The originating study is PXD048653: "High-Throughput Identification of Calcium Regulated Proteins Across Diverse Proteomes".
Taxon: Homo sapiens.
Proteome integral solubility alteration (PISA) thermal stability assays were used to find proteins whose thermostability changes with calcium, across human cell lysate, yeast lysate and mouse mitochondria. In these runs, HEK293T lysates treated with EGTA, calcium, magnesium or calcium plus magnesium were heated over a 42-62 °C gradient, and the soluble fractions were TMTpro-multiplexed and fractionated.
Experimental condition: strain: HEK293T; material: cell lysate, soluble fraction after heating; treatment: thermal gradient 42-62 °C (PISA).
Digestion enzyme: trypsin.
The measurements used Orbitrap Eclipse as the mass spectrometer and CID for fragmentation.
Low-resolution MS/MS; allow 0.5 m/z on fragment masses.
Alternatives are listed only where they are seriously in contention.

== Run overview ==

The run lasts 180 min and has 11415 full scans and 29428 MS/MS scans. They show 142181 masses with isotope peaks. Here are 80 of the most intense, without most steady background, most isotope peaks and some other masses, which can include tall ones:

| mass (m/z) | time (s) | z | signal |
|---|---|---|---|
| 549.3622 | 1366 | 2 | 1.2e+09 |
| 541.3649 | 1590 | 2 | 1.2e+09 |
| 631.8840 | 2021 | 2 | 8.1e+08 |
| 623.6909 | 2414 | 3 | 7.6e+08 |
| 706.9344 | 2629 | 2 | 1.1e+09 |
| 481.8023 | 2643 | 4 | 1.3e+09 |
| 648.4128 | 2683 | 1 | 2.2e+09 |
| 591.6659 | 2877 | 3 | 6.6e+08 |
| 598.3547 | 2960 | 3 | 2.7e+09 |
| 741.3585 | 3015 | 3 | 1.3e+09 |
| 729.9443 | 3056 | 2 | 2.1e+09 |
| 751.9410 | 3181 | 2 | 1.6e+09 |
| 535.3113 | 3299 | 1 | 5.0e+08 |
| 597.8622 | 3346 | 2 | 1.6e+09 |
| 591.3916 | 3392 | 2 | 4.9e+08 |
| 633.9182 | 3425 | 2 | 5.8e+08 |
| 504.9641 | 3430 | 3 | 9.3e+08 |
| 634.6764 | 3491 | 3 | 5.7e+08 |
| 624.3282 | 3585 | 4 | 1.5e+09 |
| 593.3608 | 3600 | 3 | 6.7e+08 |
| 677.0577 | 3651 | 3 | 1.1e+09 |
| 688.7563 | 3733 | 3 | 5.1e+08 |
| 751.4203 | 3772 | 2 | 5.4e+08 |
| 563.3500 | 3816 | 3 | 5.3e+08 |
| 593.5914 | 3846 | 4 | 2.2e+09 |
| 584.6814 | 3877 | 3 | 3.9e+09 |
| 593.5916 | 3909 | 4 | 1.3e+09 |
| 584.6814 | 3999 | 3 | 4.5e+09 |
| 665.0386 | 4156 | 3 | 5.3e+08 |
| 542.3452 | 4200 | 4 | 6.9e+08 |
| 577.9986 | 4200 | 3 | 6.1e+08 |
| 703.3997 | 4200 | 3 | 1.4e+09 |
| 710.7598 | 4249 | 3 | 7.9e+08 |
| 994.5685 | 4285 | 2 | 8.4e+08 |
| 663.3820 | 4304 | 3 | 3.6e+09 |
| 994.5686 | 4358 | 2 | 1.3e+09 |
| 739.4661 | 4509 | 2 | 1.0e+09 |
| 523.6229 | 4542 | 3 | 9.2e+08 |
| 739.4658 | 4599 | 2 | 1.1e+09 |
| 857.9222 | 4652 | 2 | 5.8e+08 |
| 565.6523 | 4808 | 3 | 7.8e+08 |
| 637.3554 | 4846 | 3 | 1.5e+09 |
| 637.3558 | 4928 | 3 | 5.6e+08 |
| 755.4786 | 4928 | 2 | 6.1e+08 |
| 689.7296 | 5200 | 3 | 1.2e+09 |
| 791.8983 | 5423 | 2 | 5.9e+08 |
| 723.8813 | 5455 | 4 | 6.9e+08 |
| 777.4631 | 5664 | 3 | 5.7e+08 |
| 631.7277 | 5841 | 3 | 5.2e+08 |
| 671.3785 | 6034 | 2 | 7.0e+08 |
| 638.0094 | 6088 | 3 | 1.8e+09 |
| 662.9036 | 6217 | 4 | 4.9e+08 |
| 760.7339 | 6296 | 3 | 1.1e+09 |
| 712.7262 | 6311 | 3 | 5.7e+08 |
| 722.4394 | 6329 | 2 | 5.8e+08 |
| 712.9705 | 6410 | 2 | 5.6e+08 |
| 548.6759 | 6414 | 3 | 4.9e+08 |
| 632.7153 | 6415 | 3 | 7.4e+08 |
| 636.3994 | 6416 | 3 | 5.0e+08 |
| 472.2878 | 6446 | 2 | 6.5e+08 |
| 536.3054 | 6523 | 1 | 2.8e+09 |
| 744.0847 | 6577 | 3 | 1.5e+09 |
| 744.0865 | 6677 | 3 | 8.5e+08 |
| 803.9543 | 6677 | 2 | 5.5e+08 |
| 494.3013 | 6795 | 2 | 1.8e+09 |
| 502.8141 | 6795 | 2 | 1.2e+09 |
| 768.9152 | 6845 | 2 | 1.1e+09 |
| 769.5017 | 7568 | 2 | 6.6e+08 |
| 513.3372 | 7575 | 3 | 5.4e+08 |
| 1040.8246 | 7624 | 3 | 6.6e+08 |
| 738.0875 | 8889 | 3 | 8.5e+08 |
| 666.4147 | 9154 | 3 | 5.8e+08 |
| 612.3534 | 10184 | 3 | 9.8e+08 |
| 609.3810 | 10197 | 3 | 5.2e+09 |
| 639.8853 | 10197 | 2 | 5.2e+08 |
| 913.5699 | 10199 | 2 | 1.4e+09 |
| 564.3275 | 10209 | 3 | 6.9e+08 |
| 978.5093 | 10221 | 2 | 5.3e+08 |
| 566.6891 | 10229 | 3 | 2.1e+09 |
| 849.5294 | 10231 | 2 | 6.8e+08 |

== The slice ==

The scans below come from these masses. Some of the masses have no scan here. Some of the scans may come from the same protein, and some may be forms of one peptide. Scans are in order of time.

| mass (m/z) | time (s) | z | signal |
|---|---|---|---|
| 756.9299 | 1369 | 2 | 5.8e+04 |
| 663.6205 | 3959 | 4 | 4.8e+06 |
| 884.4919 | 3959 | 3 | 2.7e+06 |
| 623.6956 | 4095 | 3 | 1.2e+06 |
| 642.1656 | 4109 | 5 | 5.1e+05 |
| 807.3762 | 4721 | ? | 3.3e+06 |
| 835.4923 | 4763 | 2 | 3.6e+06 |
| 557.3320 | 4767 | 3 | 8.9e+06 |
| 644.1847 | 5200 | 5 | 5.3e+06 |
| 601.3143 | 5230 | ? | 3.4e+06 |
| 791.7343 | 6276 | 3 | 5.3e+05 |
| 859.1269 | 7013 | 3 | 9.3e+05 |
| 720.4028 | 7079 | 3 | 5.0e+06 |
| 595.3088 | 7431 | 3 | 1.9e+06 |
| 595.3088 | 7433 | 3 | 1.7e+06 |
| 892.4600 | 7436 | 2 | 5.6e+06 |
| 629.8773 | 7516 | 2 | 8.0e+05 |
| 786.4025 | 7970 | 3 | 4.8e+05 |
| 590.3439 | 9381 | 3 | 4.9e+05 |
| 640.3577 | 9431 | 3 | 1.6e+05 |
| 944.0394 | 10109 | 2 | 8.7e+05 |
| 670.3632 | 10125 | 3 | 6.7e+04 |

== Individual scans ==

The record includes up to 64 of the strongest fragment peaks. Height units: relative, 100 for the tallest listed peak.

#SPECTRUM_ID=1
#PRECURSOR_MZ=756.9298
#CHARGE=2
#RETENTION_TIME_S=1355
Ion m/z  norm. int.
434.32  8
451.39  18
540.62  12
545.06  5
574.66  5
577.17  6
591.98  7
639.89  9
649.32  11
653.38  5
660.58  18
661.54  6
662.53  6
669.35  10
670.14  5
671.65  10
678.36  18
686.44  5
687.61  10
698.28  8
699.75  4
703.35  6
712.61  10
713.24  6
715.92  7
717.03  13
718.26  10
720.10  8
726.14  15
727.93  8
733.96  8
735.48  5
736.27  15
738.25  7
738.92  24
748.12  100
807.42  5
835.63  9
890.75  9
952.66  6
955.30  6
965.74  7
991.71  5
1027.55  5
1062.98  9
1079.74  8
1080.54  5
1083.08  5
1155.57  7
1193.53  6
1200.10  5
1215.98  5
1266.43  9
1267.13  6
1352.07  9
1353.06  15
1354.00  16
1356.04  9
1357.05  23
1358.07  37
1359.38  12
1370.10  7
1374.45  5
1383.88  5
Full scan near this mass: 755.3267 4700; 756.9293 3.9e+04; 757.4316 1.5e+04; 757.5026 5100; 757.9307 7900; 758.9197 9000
Leading candidate: [TMTpro]-ENGTENLK[TMTpro], probability 0.45
Protein: Histone-lysine N-methyltransferase 2A (KMT2A, Q03164), if the peptide is right
What each peak is:
451.39	y1
540.62	y7(2+)
660.58	y3-H2O
678.36	y3
748.12	parent-H2O(2+)
835.63	b5
965.74	y6
1079.74	y7

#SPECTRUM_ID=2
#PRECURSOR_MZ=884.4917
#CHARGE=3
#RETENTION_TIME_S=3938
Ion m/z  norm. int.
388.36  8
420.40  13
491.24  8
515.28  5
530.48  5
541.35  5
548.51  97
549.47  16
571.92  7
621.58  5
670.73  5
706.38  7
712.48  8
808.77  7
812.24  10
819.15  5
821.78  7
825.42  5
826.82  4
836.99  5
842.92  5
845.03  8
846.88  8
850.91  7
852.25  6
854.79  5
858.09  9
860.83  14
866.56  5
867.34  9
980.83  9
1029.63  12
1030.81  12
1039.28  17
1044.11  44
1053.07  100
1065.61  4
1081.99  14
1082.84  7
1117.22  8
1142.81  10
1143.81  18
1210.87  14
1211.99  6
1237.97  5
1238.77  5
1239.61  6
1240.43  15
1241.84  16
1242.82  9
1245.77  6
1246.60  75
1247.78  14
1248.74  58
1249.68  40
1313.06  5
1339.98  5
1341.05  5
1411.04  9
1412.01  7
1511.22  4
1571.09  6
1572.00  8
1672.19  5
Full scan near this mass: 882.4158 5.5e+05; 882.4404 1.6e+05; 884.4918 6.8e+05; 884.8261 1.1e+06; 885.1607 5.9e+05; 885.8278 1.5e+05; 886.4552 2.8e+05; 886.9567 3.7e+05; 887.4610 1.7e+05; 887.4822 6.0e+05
Leading candidate: [TMTpro]-DYESTEIVAEETK[TMTpro]PK[TMTpro], probability 0.99
Protein: A-kinase anchor protein 5 (AKAP5, P24588)
What each peak is:
420.40	b1
530.48	y2-H2O
548.51	y2
549.47	y2+i
571.92	b7(2+)
621.58	b8(2+)
670.73	y6(2+)
712.48	b3
812.24	y9(2+)
980.83	y3
1029.63	b6
1081.99	y4
1082.84	y4+i
1142.81	b7
1210.87	y5
1211.99	y5+i
1241.84	b8
1242.82	b8+i
1339.98	y6
1341.05	y6+i
1411.04	y7
1412.01	y7+i

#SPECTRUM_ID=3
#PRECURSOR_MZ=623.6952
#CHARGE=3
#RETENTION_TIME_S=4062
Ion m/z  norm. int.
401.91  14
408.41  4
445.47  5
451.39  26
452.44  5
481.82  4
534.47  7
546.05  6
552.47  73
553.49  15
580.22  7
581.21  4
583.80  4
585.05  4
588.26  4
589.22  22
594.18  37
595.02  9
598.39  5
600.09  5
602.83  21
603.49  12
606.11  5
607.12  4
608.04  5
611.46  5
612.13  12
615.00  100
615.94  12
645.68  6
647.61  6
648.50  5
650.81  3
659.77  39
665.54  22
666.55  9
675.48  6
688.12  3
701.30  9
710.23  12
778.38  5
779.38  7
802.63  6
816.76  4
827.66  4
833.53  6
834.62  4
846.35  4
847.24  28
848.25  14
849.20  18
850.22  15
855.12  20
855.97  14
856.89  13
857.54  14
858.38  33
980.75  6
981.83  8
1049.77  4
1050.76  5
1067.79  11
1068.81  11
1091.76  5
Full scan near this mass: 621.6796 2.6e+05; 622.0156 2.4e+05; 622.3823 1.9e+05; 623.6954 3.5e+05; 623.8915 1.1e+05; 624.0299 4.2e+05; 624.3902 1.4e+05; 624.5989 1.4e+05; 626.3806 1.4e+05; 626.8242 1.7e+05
Leading candidate: [TMTpro]-GIAEGTFSHLTK[TMTpro], probability 0.99
Protein: Leucine-rich repeat transmembrane protein FLRT2 (FLRT2, O43155)
What each peak is:
401.91	y4(2+)
451.39	y1
452.44	y1+i
552.47	y2
553.49	y2+i
594.18	b9-H2O(2+)
602.83	b9(2+)
659.77	b10(2+)
665.54	y3
666.55	y3+i
675.48	b4
710.23	b11(2+)
802.63	y4
833.53	b6
834.62	b6+i
980.75	b7
1067.79	b8

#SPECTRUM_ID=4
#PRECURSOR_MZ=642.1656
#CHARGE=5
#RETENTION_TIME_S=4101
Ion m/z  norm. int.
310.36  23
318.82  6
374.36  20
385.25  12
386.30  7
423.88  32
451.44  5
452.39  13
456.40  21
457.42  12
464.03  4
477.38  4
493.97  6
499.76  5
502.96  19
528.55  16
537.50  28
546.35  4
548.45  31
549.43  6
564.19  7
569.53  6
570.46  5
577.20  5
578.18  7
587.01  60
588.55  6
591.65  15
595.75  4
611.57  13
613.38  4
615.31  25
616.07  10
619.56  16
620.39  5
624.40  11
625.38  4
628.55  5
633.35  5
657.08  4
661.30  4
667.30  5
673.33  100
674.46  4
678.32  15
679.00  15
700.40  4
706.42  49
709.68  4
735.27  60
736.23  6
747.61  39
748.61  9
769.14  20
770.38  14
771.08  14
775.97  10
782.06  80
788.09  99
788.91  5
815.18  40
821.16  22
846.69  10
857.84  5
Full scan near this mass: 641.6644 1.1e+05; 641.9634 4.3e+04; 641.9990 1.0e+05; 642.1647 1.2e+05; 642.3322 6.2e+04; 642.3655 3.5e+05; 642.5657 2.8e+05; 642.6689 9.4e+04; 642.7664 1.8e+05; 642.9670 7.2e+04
Leading candidate: [TMTpro]-TAAAQVGTSVSSATNTSTRPIITVHK[TMTpro], probability 0.99
Protein: Host cell factor 1 (HCFC1, P51610)
What each peak is:
477.38	b2
548.45	b3
549.43	b3+i
588.55	y2
615.31	y14(3+)
619.56	b4
620.39	b4+i
673.33	y16(3+)
706.42	y17(3+)
735.27	y18(3+)
747.61	b5
748.61	b5+i
769.14	b14(2+) or y19(3+)
788.09	y20(3+)
821.16	y21(3+)
846.69	b6

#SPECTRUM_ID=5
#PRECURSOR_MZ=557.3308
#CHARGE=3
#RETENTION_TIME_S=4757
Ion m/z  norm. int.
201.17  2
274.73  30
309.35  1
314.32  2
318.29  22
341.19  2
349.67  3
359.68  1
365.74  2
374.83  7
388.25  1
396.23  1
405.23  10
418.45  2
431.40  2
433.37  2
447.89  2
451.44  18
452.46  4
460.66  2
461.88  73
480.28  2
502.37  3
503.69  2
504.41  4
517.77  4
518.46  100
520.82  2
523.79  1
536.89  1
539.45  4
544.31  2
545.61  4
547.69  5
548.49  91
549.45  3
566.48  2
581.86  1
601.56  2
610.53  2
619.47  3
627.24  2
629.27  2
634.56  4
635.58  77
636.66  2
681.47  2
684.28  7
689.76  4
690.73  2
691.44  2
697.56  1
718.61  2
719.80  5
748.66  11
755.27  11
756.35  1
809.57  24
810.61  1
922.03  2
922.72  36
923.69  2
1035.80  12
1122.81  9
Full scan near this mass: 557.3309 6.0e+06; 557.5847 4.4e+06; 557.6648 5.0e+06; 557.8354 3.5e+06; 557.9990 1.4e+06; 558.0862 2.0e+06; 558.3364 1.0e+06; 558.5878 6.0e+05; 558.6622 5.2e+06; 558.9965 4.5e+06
Leading candidate: [TMTpro]-FNDQLISPK[TMTpro], probability 0.99
Protein: Glucocorticoid modulatory element-binding protein 1 (GMEB1, Q9Y692)
What each peak is:
274.73	y2(2+) or b2-H2O(2+)
318.29	y3(2+)
374.83	y4(2+)
405.23	b4(2+)
431.40	y5(2+)
451.44	y1
452.46	b1
461.88	b5(2+)
518.46	b6(2+)
548.49	y2
566.48	b2
635.58	y3
636.66	y3+i
681.47	b3
748.66	y4
809.57	b4
810.61	b4+i
922.72	b5
923.69	b5+i
1035.80	b6
1122.81	b7

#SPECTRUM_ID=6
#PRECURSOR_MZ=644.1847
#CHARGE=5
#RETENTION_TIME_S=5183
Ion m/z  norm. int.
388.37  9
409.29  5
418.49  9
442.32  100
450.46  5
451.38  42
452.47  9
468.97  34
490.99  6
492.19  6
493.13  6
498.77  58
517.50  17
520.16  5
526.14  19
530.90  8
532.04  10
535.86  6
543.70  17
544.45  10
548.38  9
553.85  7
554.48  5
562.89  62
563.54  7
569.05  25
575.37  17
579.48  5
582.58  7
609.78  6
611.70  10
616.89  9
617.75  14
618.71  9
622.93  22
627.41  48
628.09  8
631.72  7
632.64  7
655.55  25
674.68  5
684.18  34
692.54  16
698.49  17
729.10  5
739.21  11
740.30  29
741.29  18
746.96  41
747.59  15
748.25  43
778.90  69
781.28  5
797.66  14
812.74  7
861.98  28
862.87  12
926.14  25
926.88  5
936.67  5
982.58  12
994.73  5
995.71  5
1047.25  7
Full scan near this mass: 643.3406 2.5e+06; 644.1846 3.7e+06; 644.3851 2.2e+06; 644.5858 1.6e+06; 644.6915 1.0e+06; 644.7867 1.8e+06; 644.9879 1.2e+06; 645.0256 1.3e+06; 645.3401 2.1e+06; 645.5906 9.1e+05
Leading candidate: [TMTpro]-LVQGDQDK[TMTpro]TEQLEQLK[TMTpro]K[TMTpro], probability 0.99
Protein: Calcium-binding and coiled-coil domain-containing protein 2 (CALCOCO2, Q13137)
What each peak is:
418.49	b1
442.32	y2(2+)
451.38	y1
452.47	y1+i
498.77	y3(2+)
517.50	b2
562.89	y4(2+)
627.41	y5(2+) or b3-H2O
684.18	y6(2+)
746.96	b8(2+)
748.25	y7(2+)
797.66	b9(2+)
812.74	y8(2+)
861.98	b10(2+)
926.14	b11(2+)
982.58	b12(2+)
1047.25	b13(2+)

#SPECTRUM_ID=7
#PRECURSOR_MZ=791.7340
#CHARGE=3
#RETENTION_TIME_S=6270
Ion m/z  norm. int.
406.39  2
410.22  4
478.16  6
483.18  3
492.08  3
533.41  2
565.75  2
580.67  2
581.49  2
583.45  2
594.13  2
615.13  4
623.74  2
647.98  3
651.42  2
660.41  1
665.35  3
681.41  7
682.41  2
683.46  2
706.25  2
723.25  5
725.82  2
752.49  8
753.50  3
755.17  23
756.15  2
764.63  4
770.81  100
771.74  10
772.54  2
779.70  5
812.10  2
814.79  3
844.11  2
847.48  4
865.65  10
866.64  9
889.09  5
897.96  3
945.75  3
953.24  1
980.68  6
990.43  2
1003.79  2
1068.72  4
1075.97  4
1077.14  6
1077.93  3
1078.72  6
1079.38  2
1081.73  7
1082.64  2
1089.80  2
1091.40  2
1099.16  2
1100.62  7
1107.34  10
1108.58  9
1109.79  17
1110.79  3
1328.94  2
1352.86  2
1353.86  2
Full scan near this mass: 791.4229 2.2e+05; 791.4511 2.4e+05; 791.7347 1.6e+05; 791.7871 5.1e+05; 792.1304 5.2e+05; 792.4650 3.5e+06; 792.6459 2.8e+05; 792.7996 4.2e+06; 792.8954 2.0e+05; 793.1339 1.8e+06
Leading candidate: [TMTpro]-RGFPGYM[Oxidation]YTDLATIYER, probability 0.99
Protein: V-type proton ATPase subunit B, brain isoform (ATP6V1B2, P21281) (or a close relative)
What each peak is:
492.08	b6(2+)
681.41	y5
682.41	y5+i
752.49	y6
753.50	y6+i
755.17	b10(2+)
865.65	y7
980.68	y8
1081.73	y9
1082.64	y9+i

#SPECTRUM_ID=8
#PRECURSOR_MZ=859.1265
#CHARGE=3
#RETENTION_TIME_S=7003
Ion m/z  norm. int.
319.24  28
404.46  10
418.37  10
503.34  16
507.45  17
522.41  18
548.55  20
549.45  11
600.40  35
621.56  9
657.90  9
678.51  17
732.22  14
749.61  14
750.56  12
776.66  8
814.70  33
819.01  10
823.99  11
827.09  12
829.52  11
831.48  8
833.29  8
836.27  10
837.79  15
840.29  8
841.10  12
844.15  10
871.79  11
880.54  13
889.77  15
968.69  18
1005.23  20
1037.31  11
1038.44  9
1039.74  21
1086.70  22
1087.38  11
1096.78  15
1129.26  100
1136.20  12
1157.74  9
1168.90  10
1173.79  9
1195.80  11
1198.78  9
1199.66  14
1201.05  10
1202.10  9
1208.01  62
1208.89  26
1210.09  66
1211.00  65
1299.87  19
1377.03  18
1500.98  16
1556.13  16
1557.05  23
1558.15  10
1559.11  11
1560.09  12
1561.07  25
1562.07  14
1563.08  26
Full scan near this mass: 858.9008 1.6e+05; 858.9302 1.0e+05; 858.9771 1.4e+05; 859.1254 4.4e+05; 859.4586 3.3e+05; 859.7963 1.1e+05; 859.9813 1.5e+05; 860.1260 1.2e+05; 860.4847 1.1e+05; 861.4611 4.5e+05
Leading candidate: [TMTpro]-VVTATLWGEDADK[TMTpro]FDGSR, probability 0.99
Protein: Replication protein A 70 kDa DNA-binding subunit (RPA1, P27694)
What each peak is:
319.24	y3
404.46	b1
507.45	y6(2+)
600.40	y8(2+)
657.90	y9(2+)
776.66	b5
844.15	y12(2+)
871.79	b6-H2O
889.77	b6
1037.31	y16(2+)
1086.70	y17(2+)
1129.26	b15(2+)
1157.74	b16(2+)
1199.66	y8
1377.03	b10
1500.98	y11
1563.08	b12

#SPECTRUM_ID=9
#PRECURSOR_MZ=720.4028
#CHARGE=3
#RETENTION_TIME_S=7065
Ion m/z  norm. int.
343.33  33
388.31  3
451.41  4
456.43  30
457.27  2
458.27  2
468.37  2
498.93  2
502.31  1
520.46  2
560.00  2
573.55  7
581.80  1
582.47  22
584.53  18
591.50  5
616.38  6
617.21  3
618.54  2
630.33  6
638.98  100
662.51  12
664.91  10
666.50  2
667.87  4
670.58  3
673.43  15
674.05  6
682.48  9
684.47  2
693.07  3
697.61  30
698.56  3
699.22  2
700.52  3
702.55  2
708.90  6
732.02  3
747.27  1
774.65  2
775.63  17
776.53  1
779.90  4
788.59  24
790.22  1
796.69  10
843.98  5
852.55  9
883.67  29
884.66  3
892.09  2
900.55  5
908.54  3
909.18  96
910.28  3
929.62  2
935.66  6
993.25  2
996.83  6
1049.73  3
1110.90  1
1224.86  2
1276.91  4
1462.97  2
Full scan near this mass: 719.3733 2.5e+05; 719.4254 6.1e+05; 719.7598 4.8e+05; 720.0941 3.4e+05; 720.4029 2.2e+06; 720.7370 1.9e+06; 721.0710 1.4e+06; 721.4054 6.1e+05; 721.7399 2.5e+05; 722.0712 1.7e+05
Leading candidate: [TMTpro]-GSAAALC[Carbamidomethyl]NNLSVLQLPAR, probability 0.99
Protein: WD repeat-containing protein 54 (WDR54, Q9H977)
What each peak is:
343.33	y3
456.43	y4
457.27	y4+i
520.46	b3
582.47	b9(2+)
584.53	y5
591.50	b4
638.98	b10(2+)
662.51	b5
673.43	b11-H2O(2+)
682.48	b11(2+)
693.07	y12(2+)
697.61	y6
698.56	y6+i
732.02	b12(2+)
775.63	b6
776.53	b6+i
788.59	b13(2+)
796.69	y7
852.55	b14(2+)
883.67	y8
884.66	y8+i
909.18	b15(2+)
935.66	b7
996.83	y9
1049.73	b8
1110.90	y10
1224.86	y11
1276.91	b10
1462.97	b12

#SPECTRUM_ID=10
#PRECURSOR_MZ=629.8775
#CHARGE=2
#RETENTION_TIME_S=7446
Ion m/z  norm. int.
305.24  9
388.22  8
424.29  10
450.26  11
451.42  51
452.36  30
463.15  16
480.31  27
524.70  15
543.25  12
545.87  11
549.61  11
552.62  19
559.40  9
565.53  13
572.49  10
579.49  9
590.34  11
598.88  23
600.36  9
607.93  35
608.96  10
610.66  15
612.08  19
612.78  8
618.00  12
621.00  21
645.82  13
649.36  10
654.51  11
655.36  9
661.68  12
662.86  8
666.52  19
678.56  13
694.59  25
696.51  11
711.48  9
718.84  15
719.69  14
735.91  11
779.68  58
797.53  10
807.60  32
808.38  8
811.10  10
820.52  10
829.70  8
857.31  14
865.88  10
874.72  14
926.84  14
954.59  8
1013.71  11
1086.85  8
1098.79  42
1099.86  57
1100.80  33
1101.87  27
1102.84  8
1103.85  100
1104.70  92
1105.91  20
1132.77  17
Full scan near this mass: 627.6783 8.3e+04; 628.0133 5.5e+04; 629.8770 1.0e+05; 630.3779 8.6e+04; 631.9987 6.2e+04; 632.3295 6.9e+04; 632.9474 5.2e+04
Leading candidate: [TMTpro]-FITIFGTR, probability 0.95
Protein: Annexin A5 (ANXA5, P08758)
What each peak is:
424.29	a1
480.31	y4
565.53	b2
621.00	parent-H2O(2+)
666.52	b3
694.59	y6
779.68	b4
807.60	y7

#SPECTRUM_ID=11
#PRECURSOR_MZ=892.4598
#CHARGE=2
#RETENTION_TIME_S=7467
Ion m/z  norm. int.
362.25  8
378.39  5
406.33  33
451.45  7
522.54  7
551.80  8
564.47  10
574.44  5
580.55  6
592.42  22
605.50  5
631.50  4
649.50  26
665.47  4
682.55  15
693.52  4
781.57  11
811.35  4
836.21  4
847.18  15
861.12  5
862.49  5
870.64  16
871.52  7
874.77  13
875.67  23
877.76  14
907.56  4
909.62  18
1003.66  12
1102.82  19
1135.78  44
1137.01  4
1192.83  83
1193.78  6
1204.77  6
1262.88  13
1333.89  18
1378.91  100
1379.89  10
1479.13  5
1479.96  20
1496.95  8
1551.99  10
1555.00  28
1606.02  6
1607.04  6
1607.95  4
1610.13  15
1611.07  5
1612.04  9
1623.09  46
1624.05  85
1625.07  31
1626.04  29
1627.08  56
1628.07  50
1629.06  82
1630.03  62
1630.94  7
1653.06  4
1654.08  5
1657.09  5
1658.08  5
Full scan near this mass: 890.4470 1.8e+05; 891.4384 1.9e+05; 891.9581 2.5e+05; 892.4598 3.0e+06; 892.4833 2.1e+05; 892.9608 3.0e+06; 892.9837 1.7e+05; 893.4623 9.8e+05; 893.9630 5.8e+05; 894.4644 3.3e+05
Leading candidate: [TMTpro]-TWGPEQVC[Carbamidomethyl]SFLR, probability 0.99
Protein: Deoxynucleoside triphosphate triphosphohydrolase SAMHD1 (SAMHD1, Q9Y3Z3)
What each peak is:
378.39	a1
406.33	b1
522.54	y4
564.47	a2
574.44	b2-H2O
592.42	b2
631.50	b3-H2O
649.50	b3
665.47	y5-NH3
682.55	y5
781.57	y6
875.67	b5
909.62	y7
1003.66	b6
1102.82	b7
1135.78	y9
1192.83	y10
1193.78	y10+i
1262.88	b8
1378.91	y11
1379.89	y11+i
1479.96	b10-NH3
1496.95	b10
1610.13	b11
1611.07	b11+i

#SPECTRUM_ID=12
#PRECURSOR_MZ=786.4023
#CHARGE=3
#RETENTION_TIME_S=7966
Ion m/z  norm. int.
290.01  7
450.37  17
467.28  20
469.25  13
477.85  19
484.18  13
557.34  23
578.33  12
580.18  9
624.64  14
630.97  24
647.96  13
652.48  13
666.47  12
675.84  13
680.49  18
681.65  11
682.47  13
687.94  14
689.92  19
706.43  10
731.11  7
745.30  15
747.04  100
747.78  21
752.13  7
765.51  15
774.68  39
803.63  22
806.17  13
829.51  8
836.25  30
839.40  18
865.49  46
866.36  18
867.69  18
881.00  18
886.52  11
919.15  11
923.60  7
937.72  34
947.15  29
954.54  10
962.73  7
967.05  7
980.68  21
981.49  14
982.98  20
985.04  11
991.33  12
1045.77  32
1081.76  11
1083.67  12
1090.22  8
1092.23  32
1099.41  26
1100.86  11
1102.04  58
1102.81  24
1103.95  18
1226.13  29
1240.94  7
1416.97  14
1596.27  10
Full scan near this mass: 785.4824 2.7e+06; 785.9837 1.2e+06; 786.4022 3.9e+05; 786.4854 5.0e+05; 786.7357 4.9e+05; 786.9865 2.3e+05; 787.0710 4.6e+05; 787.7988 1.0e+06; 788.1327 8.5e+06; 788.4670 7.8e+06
Compared with scan 7, this peptide measures about 16.00 Da lighter. Recurring here: that scan's y7, y8 and y9. Moved by the same mass, divided by the ion's charge: that scan's b10(2+) to 747.04.
Leading candidate: [TMTpro]-RGFPGYMYTDLATIYER, probability 0.99
Protein: V-type proton ATPase subunit B, brain isoform (ATP6V1B2, P21281) (or a close relative)
What each peak is:
450.37	y3-NH3
467.28	y3
557.34	b7(2+)
580.18	y4
747.04	b10(2+)
803.63	b11(2+)
839.40	b12(2+)
865.49	y7
866.36	y7+i
962.73	y8-H2O
980.68	y8
981.49	y8+i
1081.76	y9
1092.23	b16(2+)

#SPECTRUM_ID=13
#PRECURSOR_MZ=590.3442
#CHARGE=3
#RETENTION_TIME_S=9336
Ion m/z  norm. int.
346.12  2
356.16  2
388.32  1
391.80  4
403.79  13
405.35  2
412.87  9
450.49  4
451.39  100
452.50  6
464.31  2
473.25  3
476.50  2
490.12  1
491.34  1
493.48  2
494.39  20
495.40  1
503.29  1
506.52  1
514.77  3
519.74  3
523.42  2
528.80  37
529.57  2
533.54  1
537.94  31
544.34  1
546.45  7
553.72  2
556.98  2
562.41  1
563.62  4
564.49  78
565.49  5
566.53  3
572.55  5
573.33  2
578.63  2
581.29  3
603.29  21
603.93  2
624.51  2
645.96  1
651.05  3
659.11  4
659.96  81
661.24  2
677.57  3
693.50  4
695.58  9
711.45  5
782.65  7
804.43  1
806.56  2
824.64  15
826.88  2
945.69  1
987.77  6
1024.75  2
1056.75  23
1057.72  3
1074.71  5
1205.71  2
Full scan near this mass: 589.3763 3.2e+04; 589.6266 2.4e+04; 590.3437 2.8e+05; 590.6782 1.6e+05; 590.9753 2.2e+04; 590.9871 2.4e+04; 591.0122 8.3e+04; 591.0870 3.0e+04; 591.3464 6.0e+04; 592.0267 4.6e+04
Leading candidate: [TMTpro]-FATSLYSMIK[TMTpro], probability 0.99
Protein: Annexin A5 (ANXA5, P08758)
What each peak is:
403.79	b5-H2O(2+)
412.87	b5(2+)
451.39	y1
494.39	b6(2+)
523.42	b2
528.80	b7-H2O(2+)
537.94	b7(2+)
546.45	y2-H2O
564.49	y2
565.49	y2+i
603.29	b8(2+)
677.57	y3-H2O
693.50	b4-H2O
695.58	y3
711.45	b4
782.65	y4
806.56	b5-H2O
824.64	b5
945.69	y5
987.77	b6
1056.75	b7-H2O
1057.72	b7-H2O+i
1074.71	b7
1205.71	b8

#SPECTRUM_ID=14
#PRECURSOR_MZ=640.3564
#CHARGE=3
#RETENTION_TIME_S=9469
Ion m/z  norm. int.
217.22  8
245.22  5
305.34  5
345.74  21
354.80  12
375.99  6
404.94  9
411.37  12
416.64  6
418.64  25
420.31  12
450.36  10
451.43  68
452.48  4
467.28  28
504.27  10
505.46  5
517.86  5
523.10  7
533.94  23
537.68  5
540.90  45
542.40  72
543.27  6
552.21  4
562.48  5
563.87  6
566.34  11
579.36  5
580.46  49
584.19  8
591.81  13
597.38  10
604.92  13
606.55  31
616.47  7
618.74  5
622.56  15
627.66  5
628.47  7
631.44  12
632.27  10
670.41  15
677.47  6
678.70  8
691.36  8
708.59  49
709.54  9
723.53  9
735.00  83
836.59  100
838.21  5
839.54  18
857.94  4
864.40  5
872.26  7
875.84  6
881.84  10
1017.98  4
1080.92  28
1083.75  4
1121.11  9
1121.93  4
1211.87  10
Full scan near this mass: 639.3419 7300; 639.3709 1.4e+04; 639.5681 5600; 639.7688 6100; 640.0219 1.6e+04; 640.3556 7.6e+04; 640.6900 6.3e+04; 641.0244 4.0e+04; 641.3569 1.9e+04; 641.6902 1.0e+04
Leading candidate: [TMTpro]-ISW[Dioxidation]IPFMQEK[TMTpro], probability 0.90
Protein: Protein O-GlcNAcase (OGA, O60502)
What each peak is:
354.80	y3(2+)
420.31	y4(2+)
451.43	y1
452.48	y1+i
467.28	b5(2+)
505.46	b2
540.90	b6(2+)
542.40	y6(2+)
562.48	y2-H2O
580.46	y2
597.38	b7-H2O(2+)
606.55	b7(2+)
670.41	b8(2+)
708.59	y3
709.54	y3+i
723.53	b3
735.00	b9(2+)
836.59	b4
839.54	y4
1083.75	y6
1211.87	b7

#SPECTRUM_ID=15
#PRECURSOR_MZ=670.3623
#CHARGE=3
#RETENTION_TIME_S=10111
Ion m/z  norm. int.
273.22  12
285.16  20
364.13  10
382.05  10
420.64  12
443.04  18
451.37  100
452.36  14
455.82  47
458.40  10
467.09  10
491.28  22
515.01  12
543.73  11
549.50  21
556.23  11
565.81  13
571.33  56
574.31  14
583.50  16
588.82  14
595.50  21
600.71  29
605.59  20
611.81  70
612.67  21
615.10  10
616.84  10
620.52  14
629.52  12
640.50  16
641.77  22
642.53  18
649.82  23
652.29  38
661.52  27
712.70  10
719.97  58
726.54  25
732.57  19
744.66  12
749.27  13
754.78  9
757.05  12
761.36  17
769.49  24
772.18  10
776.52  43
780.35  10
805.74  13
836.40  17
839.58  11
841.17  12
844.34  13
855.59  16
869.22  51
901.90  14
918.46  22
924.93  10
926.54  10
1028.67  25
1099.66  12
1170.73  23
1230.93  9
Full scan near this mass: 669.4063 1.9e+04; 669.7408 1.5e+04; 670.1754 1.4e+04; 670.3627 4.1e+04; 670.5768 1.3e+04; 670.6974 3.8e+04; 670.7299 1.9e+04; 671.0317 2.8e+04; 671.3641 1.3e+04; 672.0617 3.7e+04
Leading candidate: [Acetyl]-MVGQLSEGAIAAIM[Oxidation]QK[TMTpro], probability 0.99
Protein: Replication protein A 70 kDa DNA-binding subunit (RPA1, P27694)
What each peak is:
273.22	b2
451.37	y1
452.36	y1+i
455.82	y5(2+)
458.40	b4 or b9(2+)
515.01	b10(2+)
571.33	b5
583.50	y8(2+)
611.81	y9(2+)
640.50	b6-H2O
719.97	y11(2+)
726.54	y3
769.49	b7-H2O
776.52	y12(2+)
780.35	b15(2+)
839.58	y4
844.34	b8
869.22	y14(2+)
1028.67	b10
1099.66	b11
1170.73	b12

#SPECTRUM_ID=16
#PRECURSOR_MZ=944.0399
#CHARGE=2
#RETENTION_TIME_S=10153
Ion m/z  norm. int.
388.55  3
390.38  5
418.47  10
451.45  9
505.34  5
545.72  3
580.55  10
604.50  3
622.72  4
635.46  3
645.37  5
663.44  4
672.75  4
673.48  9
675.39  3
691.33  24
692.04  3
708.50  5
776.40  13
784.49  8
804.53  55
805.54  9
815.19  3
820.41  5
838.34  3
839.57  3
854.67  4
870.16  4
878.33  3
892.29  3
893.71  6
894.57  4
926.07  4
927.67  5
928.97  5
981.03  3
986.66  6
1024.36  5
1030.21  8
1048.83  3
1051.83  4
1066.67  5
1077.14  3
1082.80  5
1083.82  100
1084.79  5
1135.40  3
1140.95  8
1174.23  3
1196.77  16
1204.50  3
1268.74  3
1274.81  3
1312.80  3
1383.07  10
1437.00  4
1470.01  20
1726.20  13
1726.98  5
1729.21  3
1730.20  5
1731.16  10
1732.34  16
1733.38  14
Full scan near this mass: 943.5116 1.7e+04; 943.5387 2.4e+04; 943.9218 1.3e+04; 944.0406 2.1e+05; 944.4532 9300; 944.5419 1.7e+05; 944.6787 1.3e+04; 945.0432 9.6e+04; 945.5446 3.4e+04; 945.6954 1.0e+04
Against scan 14, this peptide measures about 31.98 Da lighter. Shared peaks include that scan's b2, y1, y2, y3, y4 and y6. Shifted by that mass: that scan's b3 to 691.33, b4 to 804.53.
Leading candidate: [TMTpro]-ISWIPFMQEK[TMTpro], probability 0.99
Protein: Protein O-GlcNAcase (OGA, O60502)
What each peak is:
390.38	a1
418.47	b1
451.45	y1
505.34	b2
580.55	y2
663.44	a3
673.48	b3-H2O
691.33	b3
692.04	y8(2+)
708.50	y3
804.53	b4
805.54	b4+i
839.57	y4
986.66	y5
1048.83	b6
1066.67	y6-NH3
1083.82	y6
1084.79	y6+i
1196.77	y7
1383.07	y8
1437.00	b9
1470.01	y9

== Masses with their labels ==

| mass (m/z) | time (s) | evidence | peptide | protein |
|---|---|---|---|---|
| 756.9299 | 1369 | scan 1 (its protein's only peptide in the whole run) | [TMTpro]-ENGTENLK[TMTpro] (only a guess) | KMT2A, if the peptide is right (rests on one peptide) |
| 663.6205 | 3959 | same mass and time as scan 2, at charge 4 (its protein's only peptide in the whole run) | [TMTpro]-DYESTEIVAEETK[TMTpro]PK[TMTpro] | AKAP5 (rests on one peptide) |
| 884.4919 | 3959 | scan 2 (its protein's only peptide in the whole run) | [TMTpro]-DYESTEIVAEETK[TMTpro]PK[TMTpro] | AKAP5 (rests on one peptide) |
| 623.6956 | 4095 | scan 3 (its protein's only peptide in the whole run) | [TMTpro]-GIAEGTFSHLTK[TMTpro] | FLRT2 (rests on one peptide) |
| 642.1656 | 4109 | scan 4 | [TMTpro]-TAAAQVGTSVSSATNTSTRPIITVHK[TMTpro] | HCFC1 |
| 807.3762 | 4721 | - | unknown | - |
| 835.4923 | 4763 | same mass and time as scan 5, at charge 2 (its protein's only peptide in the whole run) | [TMTpro]-FNDQLISPK[TMTpro] | GMEB1 (rests on one peptide) |
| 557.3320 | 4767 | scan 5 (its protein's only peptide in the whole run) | [TMTpro]-FNDQLISPK[TMTpro] | GMEB1 (rests on one peptide) |
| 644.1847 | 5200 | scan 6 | [TMTpro]-LVQGDQDK[TMTpro]TEQLEQLK[TMTpro]K[TMTpro] | CALCOCO2 |
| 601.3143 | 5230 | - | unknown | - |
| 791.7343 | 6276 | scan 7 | [TMTpro]-RGFPGYM[Oxidation]YTDLATIYER | ATP6V1B2 (or a close relative) |
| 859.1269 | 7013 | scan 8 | [TMTpro]-VVTATLWGEDADK[TMTpro]FDGSR | RPA1 |
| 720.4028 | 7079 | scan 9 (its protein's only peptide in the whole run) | [TMTpro]-GSAAALC[Carbamidomethyl]NNLSVLQLPAR | WDR54 (rests on one peptide) |
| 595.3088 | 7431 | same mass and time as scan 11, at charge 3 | [TMTpro]-TWGPEQVC[Carbamidomethyl]SFLR | SAMHD1 |
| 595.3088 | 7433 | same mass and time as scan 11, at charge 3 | [TMTpro]-TWGPEQVC[Carbamidomethyl]SFLR | SAMHD1 |
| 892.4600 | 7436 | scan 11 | [TMTpro]-TWGPEQVC[Carbamidomethyl]SFLR | SAMHD1 |
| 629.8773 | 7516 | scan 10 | [TMTpro]-FITIFGTR | ANXA5 |
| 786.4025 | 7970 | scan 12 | [TMTpro]-RGFPGYMYTDLATIYER | ATP6V1B2 (or a close relative) |
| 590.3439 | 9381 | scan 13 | [TMTpro]-FATSLYSMIK[TMTpro] | ANXA5 |
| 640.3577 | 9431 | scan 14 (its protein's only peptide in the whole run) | [TMTpro]-ISW[Dioxidation]IPFMQEK[TMTpro] | OGA (rests on one peptide) |
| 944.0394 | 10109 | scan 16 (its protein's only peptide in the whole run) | [TMTpro]-ISWIPFMQEK[TMTpro] | OGA (rests on one peptide) |
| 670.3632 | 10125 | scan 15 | [Acetyl]-MVGQLSEGAIAAIM[Oxidation]QK[TMTpro] | RPA1 |

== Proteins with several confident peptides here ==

- Scans 8 and 15: 2 peptides of Replication protein A 70 kDa DNA-binding subunit (RPA1, P27694). These scans cover residues 1-16 and 355-372 of its 616 residues.
- Scans 10 and 13: 2 peptides of Annexin A5 (ANXA5, P08758). These scans cover residues 194-201 and 292-301 of its 320 residues.